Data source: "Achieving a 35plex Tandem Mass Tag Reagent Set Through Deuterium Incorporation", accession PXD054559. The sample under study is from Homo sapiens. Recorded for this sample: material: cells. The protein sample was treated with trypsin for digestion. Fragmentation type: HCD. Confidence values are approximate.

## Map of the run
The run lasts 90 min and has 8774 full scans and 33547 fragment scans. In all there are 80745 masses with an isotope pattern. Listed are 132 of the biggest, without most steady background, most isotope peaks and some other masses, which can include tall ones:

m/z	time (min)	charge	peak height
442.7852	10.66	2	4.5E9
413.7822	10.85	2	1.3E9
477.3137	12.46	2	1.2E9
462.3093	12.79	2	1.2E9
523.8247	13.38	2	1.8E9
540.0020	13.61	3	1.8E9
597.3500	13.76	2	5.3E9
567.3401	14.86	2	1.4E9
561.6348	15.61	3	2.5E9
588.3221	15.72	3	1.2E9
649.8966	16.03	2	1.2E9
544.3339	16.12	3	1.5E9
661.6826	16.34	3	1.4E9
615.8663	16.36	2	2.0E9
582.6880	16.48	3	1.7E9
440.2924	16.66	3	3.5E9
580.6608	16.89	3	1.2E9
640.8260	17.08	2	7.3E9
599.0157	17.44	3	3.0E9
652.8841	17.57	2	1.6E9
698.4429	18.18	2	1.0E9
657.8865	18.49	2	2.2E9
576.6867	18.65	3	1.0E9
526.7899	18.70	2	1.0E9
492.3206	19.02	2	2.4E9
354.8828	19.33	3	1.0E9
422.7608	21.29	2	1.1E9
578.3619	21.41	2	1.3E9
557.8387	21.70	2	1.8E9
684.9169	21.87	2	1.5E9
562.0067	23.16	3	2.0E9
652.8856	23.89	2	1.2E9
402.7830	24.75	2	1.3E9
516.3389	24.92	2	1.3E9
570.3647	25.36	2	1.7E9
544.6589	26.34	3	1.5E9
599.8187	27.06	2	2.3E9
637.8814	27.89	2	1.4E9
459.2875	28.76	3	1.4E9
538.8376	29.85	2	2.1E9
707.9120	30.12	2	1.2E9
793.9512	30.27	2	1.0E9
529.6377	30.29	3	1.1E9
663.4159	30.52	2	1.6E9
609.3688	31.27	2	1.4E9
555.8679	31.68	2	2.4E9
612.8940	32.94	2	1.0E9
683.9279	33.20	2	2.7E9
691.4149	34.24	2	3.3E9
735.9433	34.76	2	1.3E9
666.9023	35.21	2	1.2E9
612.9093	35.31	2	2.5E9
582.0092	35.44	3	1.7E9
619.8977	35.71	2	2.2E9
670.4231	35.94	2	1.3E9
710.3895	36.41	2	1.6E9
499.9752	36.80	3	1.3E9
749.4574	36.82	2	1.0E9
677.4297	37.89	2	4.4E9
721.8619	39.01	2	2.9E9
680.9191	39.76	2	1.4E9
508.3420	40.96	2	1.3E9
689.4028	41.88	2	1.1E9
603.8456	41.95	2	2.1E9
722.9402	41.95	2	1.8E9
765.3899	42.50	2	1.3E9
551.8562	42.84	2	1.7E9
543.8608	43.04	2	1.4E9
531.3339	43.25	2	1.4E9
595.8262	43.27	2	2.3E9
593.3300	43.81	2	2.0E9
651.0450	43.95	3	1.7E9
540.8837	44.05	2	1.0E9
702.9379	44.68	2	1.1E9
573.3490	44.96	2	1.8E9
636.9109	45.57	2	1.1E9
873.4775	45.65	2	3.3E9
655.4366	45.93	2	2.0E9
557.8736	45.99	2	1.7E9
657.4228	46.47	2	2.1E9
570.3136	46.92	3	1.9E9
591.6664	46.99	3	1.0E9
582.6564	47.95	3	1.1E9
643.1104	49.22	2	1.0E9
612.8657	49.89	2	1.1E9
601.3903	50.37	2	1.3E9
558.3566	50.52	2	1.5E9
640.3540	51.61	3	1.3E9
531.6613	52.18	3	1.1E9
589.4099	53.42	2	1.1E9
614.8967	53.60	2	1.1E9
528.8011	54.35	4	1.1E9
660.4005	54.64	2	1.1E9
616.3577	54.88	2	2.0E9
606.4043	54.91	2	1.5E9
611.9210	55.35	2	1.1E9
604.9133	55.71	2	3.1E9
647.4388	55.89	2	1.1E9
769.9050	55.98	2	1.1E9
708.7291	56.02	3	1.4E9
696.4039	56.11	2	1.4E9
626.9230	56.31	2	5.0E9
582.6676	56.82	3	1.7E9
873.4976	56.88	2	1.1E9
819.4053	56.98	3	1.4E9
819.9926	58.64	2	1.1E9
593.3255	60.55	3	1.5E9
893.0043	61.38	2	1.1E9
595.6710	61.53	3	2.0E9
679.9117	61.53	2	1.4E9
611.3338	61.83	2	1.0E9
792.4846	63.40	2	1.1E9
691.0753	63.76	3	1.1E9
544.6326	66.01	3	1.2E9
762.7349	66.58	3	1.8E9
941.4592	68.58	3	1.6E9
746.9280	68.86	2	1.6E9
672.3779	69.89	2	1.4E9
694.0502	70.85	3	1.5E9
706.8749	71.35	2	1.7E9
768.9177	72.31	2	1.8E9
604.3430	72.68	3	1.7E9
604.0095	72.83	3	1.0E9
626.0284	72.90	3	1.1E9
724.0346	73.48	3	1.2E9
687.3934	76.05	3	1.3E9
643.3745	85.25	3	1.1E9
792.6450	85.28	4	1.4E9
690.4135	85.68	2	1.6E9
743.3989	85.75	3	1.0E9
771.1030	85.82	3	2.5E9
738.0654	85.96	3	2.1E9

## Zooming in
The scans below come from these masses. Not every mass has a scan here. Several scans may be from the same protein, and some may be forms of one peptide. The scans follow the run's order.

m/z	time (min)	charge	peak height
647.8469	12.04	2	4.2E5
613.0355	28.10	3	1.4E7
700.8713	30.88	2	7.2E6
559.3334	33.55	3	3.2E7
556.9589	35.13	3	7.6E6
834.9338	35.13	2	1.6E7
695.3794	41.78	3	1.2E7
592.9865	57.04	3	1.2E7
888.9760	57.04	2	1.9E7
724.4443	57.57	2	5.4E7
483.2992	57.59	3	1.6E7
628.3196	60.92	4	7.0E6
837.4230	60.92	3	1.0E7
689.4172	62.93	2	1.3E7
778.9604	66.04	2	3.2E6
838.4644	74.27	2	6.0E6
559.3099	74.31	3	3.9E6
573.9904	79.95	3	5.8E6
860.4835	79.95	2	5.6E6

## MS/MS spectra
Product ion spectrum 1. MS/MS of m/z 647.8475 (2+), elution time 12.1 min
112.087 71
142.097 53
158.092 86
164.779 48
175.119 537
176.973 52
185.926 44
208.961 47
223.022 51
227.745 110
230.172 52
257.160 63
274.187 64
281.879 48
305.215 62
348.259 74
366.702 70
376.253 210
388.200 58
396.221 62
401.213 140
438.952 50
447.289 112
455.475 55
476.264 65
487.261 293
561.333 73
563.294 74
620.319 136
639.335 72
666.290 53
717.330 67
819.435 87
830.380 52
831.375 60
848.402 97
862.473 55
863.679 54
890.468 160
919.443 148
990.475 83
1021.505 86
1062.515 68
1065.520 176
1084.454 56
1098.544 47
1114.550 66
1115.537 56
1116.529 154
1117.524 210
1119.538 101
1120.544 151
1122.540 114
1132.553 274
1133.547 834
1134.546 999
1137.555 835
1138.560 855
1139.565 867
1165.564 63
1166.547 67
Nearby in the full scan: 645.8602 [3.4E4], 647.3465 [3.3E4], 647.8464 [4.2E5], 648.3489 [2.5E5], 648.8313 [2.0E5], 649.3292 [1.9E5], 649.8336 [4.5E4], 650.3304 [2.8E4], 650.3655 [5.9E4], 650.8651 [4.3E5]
Explained peaks: y1 (175.119), y2 (274.187), y4 (476.264), y5 (563.294), y6 (620.319), y8 (848.402), y9 (919.443), b1 (376.253), b2 (447.289), b3 (561.333), b6 (819.435), b7 (890.468), b8 (1021.505), y1-NH3 (158.092), y2-NH3 (257.160), y3-NH3 (388.200), y7-NH3 (717.330), y8-NH3 (831.375), a1 (348.259), a7 (862.473), parent-NH3^2 (639.335), imm(R-NH3) (112.087), cleaved tag (305.215)
Rank 1: [TMTpro]-AANNGSAMVR
Estimated probability: 0.99

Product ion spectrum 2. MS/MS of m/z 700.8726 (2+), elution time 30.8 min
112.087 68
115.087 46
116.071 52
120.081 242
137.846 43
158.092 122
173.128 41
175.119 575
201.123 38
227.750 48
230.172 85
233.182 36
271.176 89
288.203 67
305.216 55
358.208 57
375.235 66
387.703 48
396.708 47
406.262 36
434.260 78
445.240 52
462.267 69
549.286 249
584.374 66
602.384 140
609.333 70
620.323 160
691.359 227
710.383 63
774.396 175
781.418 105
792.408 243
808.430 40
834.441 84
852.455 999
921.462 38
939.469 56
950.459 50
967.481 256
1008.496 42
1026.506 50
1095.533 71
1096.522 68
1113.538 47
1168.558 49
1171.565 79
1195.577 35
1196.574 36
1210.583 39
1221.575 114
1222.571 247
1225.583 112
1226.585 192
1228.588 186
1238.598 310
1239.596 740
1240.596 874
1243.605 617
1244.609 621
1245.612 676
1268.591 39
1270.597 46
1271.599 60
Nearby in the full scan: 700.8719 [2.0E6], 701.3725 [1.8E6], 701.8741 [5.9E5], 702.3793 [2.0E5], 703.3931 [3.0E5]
Explained peaks: y1 (175.119), y2 (288.203), y3 (375.235), y4 (462.267), y5 (609.333), y6 (710.383), y7 (781.418), y8 (852.455), y9 (967.481), b1 (434.260), b2 (549.286), b3 (620.323), b4 (691.359), b5 (792.408), b6 (939.469), b7 (1026.506), b8 (1113.538), y1-NH3 (158.092), y2-NH3 (271.176), y3-NH3 (358.208), y4-NH3 (445.240), y8-H2O (834.441), y9-NH3 (950.459), b5-H2O (774.396), b6-H2O (921.462), b7-H2O (1008.496), b8-H2O (1095.533), a1 (406.262), internal SL-CO (173.128), internal SL (201.123), imm(R-NH3) (112.087), imm(F) (120.081), cleaved tag (305.216)
Rank 1: [TMTpro]-EDAATFSSLR
Estimated probability: 0.99

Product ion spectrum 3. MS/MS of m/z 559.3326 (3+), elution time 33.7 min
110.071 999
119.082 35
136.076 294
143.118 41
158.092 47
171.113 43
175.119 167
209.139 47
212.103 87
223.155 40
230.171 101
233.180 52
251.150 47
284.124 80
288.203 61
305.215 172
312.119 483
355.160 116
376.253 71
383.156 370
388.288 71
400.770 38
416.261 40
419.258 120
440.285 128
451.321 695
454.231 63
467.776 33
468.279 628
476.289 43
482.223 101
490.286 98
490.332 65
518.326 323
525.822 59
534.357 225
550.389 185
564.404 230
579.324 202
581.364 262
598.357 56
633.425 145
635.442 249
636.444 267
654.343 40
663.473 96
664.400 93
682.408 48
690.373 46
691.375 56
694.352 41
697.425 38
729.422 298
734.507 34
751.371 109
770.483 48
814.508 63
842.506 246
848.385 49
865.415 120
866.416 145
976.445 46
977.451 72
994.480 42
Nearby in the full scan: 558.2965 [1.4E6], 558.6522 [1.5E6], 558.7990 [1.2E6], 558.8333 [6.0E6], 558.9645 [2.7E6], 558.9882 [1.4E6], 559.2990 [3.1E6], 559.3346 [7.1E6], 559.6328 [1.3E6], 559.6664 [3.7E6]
Explained peaks: y1 (451.321), y2 (598.357), y3 (697.425), b1 (419.258), b2 (518.326), b4 (729.422), b5 (842.506), b6^2 (490.286), y2-CH4SO (534.357), y3-CH4SO (633.425), y4-CH4SO (770.483), a2 (490.332), a5 (814.508), imm(H) (110.071), cleaved tag (305.215)
Rank 1: [TMTpro]-NVPNLHVM[Oxidation]K[TMTpro]
Estimated probability: 0.99

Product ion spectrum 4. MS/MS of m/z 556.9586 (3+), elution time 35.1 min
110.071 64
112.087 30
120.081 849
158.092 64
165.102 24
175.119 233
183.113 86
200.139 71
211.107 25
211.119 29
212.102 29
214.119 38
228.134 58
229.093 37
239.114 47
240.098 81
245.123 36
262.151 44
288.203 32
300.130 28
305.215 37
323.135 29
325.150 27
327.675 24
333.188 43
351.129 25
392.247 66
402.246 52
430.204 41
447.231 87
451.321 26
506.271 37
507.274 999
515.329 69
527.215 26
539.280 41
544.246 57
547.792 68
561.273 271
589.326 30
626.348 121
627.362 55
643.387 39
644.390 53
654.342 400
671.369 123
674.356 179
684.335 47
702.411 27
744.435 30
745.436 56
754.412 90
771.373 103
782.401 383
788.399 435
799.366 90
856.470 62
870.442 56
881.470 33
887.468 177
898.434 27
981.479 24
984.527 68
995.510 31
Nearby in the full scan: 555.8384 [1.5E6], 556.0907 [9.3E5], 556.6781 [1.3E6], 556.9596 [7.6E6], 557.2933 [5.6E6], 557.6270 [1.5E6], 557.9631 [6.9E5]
Explained peaks: y1 (175.119), y2 (262.151), y3 (333.188), y4 (447.231), y5 (561.273), y6 (674.356), y7 (788.399), y8 (887.468), b1 (392.247), b2 (507.274), b3 (654.342), b4 (782.401), b5 (881.470), b6 (995.510), y1-NH3 (158.092), y2-NH3 (245.123), y4-NH3 (430.204), y5-NH3 (544.246), y7-NH3 (771.373), y8-NH3 (870.442), a3 (626.348), internal QV-CO (200.139), internal VN (214.119), internal QV (228.134), internal NN (229.093), internal NNA (300.130), imm(R-NH3) (112.087), imm(F) (120.081), cleaved tag (305.215)
Rank 1: [TMTpro]-SDFQVNLNNASR
Estimated probability: 0.99

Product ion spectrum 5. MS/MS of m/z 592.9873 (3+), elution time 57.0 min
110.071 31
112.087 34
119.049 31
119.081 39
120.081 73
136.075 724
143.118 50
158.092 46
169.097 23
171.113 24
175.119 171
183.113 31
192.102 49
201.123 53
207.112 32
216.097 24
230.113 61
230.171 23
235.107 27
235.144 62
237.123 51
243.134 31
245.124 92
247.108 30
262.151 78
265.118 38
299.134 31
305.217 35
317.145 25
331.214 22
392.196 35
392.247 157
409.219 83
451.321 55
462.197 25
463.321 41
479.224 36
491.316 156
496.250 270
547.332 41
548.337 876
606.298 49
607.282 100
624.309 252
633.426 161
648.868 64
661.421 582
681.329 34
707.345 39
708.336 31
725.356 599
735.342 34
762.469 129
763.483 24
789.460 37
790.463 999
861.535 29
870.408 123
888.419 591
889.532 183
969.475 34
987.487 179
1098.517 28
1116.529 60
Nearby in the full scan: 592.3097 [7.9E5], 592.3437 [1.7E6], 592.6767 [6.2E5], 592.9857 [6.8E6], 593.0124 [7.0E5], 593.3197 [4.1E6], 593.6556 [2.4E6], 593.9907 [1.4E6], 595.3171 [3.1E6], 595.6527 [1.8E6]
Explained peaks: y1 (175.119), y2 (262.151), y3 (409.219), y4 (496.250), y5 (624.309), y6 (725.356), y7 (888.419), y8 (987.487), y9 (1116.529), b1 (392.247), b2 (491.316), b3 (548.337), b4 (661.421), b5 (790.463), b6 (889.532), y1-NH3 (158.092), y2-NH3 (245.124), y3-NH3 (392.196), y4-NH3 (479.224), y5-H2O (606.298), y5-NH3 (607.282), y6-H2O (707.345), y6-NH3 (708.336), y7-H2O (870.408), y8-H2O (969.475), y9-H2O (1098.517), a2 (463.321), a4 (633.426), a5 (762.469), a6 (861.535), internal GL-CO (143.118), internal GL (171.113), internal SF-CO (207.112), internal QS (216.097), internal TQ (230.113), internal SF (235.107), internal YT-CO (237.123), internal LE (243.134), internal YT-H2O (247.108), internal YT (265.118), internal TQS-H2O (299.134), internal TQS (317.145), imm(R-NH3) (112.087), imm(F) (120.081), imm(Y) (136.075), cleaved tag (305.217)
Rank 1: [TMTpro]-SVGLEVYTQSFSR
Estimated probability: 0.99

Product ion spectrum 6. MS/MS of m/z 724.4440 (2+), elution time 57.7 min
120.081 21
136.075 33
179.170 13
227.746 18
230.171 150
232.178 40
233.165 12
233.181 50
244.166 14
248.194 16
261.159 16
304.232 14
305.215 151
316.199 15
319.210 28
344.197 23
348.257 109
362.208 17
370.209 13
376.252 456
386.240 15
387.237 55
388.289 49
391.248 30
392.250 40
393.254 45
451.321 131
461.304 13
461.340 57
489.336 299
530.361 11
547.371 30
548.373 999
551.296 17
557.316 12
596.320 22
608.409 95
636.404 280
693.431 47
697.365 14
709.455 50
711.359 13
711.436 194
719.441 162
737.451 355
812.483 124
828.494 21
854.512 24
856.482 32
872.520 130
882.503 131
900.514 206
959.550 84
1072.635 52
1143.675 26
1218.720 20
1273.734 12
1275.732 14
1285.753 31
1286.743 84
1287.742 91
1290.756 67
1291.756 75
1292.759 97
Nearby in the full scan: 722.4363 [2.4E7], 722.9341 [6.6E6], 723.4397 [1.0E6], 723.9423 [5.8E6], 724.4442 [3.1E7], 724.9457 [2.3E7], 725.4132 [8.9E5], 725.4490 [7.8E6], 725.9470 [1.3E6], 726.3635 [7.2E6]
Explained peaks: y1 (451.321), y2 (548.373), y3 (711.436), y4 (812.483), y5 (959.550), y6 (1072.635), b1 (376.252), b2 (489.336), b3 (636.404), b4 (737.451), b5 (900.514), y2-H2O (530.361), b4-H2O (719.441), b5-H2O (882.503), a1 (348.257), a2 (461.340), a3 (608.409), a4 (709.455), a5 (872.520), internal LF-CO (233.165), internal LF (261.159), internal LFT-H2O (344.197), internal LFT (362.208), imm(F) (120.081), imm(Y) (136.075), cleaved tag (305.215)
Rank 1: [TMTpro]-ALFTYPK[TMTpro]
Estimated probability: 0.99

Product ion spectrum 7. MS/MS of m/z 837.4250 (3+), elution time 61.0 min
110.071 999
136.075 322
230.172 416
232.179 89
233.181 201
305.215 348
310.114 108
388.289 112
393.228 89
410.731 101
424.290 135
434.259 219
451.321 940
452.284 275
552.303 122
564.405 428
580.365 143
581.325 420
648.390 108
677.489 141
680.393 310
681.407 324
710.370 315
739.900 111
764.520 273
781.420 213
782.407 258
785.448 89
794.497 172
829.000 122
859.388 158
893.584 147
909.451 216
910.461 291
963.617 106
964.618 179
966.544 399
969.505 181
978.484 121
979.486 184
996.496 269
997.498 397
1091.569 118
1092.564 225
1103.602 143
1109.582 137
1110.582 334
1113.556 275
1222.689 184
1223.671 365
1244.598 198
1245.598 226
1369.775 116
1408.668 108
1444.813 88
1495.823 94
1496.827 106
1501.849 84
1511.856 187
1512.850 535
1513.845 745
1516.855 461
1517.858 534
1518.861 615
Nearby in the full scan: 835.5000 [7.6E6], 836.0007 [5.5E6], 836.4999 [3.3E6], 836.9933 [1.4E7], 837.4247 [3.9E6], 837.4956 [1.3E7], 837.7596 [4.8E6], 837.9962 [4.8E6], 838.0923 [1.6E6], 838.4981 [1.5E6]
Explained peaks: y1 (451.321), y2 (580.365), y3 (681.407), y4 (794.497), y6 (966.544), y7 (1103.602), y7^2 (552.303), b1 (434.259), b2 (581.325), b3 (680.393), b6 (969.505), b8 (1113.556), b9 (1244.598), internal HGD (310.114), imm(H) (110.071), imm(Y) (136.075), cleaved tag (305.215), b9 isotope (1245.598)
Rank 1: [TMTpro]-EFVTGMSGMYHGDLTEK[TMTpro]
Estimated probability: 0.99

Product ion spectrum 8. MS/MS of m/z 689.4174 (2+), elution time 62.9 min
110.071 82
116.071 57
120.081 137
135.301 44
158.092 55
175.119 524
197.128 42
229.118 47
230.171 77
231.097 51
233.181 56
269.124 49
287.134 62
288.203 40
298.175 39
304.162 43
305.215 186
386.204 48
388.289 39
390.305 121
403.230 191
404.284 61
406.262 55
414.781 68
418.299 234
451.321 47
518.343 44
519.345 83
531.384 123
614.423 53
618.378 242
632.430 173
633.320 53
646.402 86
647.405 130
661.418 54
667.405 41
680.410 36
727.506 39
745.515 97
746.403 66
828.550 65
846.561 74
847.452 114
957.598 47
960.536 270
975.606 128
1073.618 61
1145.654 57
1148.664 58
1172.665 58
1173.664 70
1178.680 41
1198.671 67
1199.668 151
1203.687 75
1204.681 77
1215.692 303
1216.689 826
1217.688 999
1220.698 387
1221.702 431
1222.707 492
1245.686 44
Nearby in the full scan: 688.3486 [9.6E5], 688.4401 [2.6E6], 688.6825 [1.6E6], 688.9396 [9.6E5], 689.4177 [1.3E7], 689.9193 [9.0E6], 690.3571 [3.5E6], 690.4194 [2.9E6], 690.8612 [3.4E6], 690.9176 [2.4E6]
Explained peaks: y1 (175.119), y2 (304.162), y3 (403.230), y5 (633.320), y6 (746.403), y7 (847.452), y8 (960.536), b1 (418.299), b2 (531.384), b3 (632.430), b4 (745.515), b5 (846.561), b6 (975.606), y1-NH3 (158.092), y2-NH3 (287.134), y3-NH3 (386.204), b3-H2O (614.423), b4-H2O (727.506), b5-H2O (828.550), b6-H2O (957.598), a1 (390.305), parent-H2O^2 (680.410), cleaved tag (305.215)
Rank 1: [TMTpro]-ILTLTEVER
Estimated probability: 0.99

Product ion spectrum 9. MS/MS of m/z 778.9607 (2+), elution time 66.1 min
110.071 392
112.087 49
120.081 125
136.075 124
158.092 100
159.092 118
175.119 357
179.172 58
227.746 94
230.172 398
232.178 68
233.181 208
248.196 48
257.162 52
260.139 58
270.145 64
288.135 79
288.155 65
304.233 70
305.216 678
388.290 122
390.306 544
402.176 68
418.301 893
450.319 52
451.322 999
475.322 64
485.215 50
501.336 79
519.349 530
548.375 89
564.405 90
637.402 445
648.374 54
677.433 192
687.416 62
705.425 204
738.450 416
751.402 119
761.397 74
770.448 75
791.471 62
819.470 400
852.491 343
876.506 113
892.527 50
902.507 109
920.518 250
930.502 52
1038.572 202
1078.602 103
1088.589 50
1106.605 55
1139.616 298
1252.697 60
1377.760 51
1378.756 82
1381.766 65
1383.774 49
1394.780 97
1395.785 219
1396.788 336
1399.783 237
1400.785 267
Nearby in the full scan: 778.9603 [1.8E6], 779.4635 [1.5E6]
Explained peaks: y1 (451.322), y2 (637.402), y3 (738.450), y4 (852.491), y5 (1038.572), y6 (1139.616), b1 (418.301), b2 (519.349), b3 (705.425), b4 (819.470), b5 (920.518), b6 (1106.605), b2-H2O (501.336), b3-H2O (687.416), b5-H2O (902.507), b6-H2O (1088.589), a1 (390.306), a3 (677.433), a4 (791.471), a5 (892.527), a6 (1078.602), parent-NH3^2 (770.448), internal TW-CO (260.139), internal TW (288.135), internal TWN (402.176), imm(W) (159.092), cleaved tag (305.216)
Rank 1: [TMTpro]-ITWNTWK[TMTpro]
Estimated probability: 0.99

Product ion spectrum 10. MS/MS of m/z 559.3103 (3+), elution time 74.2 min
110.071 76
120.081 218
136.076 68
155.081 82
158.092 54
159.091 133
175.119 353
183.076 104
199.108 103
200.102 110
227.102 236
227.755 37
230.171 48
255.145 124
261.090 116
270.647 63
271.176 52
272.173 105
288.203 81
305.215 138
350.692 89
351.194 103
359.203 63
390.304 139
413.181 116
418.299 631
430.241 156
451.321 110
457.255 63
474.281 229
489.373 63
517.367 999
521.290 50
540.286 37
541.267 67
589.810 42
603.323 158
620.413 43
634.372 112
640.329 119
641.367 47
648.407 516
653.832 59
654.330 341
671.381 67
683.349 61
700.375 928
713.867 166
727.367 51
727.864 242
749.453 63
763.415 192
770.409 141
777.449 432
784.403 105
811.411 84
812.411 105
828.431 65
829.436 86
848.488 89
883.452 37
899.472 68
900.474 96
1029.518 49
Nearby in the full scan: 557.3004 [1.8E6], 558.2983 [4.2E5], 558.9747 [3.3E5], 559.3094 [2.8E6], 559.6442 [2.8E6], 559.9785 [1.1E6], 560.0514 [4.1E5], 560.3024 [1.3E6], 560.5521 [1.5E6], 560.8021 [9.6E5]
Explained peaks: y1 (175.119), y2 (288.203), y3 (474.281), y4 (603.323), y5 (700.375), y5^2 (350.692), y6 (828.431), y7 (899.472), b1 (418.299), b2 (517.367), b3 (648.407), b4 (777.449), b5 (848.488), y1-NH3 (158.092), y2-NH3 (271.176), y3-NH3 (457.255), y5-NH3 (683.349), y6-NH3 (811.411), a1 (390.304), a2 (489.373), a3 (620.413), a4 (749.453), internal PE-CO (199.108), internal AQ (200.102), internal PE (227.102), internal ME (261.090), internal PEW (413.181), imm(W) (159.091), cleaved tag (305.215)
Rank 1: [TMTpro]-LVMEAQPEWLR
Estimated probability: 0.99
Likely also present: [TMTpro]-TLDSWRDEFLIQASPR [z=4] - y2 (272.173), y3 (359.203), y4 (430.241), b3 (634.372), y6 (671.381)

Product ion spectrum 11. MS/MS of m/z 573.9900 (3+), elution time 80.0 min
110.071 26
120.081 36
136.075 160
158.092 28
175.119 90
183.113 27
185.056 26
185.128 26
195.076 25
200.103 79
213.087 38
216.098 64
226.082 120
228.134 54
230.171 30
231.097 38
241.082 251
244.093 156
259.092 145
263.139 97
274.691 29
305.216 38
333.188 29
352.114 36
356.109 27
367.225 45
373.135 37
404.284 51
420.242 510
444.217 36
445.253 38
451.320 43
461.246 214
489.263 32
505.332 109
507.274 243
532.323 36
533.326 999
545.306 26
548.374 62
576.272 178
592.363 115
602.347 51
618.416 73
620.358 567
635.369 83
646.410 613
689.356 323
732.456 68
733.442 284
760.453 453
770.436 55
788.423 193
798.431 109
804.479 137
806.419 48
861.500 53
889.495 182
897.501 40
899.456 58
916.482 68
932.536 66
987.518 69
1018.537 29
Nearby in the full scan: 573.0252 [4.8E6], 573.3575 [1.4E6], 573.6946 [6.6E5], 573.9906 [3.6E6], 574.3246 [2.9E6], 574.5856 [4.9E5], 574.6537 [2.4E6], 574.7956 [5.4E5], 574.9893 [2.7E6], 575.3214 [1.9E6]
Explained peaks: y1 (175.119), y3 (333.188), y4 (461.246), y5 (576.272), y6 (689.356), y7 (788.423), y8 (916.482), y9 (987.518), b1 (420.242), b2 (507.274), b3 (620.358), b4 (733.442), b5 (804.479), b6 (932.536), y1-NH3 (158.092), y4-NH3 (444.217), y8-NH3 (899.456), b2-H2O (489.263), b3-H2O (602.347), a3 (592.363), internal LA (185.128), internal AQ (200.103), internal QS (216.098), internal QV (228.134), internal DQ (244.093), cleaved tag (305.216)
Rank 1: [TMTpro]-N[Deamidated]SILAQVLDQSAR
Estimated probability: 0.99

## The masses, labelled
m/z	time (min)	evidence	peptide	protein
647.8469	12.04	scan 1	[TMTpro]-AANNGSAMVR	EDC4
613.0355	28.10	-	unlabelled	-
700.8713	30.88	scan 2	[TMTpro]-EDAATFSSLR	BICD2 (or a close relative)
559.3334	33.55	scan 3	[TMTpro]-NVPNLHVM[Oxidation]K[TMTpro]	RPS10 (or a close relative)
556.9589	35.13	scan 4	[TMTpro]-SDFQVNLNNASR	CTNND1
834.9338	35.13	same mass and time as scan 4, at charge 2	[TMTpro]-SDFQVNLNNASR	CTNND1
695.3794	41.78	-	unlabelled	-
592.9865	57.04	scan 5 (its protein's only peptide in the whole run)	[TMTpro]-SVGLEVYTQSFSR	GPAA1 (rests on one peptide)
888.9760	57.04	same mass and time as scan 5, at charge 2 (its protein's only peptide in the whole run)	[TMTpro]-SVGLEVYTQSFSR	GPAA1 (rests on one peptide)
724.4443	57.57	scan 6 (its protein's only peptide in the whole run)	[TMTpro]-ALFTYPK[TMTpro]	ANAPC16 (rests on one peptide)
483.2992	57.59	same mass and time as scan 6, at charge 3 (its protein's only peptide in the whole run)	[TMTpro]-ALFTYPK[TMTpro]	ANAPC16 (rests on one peptide)
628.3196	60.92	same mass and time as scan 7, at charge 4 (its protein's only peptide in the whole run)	[TMTpro]-EFVTGMSGMYHGDLTEK[TMTpro]	TBC1D9B (rests on one peptide)
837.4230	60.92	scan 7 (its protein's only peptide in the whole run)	[TMTpro]-EFVTGMSGMYHGDLTEK[TMTpro]	TBC1D9B (rests on one peptide)
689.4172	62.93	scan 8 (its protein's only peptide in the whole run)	[TMTpro]-ILTLTEVER	MARF1 (rests on one peptide)
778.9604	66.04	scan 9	[TMTpro]-ITWNTWK[TMTpro]	NIF3L1
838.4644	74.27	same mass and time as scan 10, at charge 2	[TMTpro]-LVMEAQPEWLR	BICD2
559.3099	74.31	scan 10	[TMTpro]-LVMEAQPEWLR	BICD2
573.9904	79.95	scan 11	[TMTpro]-N[Deamidated]SILAQVLDQSAR	PDCD5
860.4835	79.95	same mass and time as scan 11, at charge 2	[TMTpro]-N[Deamidated]SILAQVLDQSAR	PDCD5

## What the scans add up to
- Scans 2 and 10: 2 peptides of Protein bicaudal D homolog 2 (BICD2, Q8TD16). These scans cover residues 13-23 and 738-747 of its 824 residues. 1 of the peptides could also come from a close relative.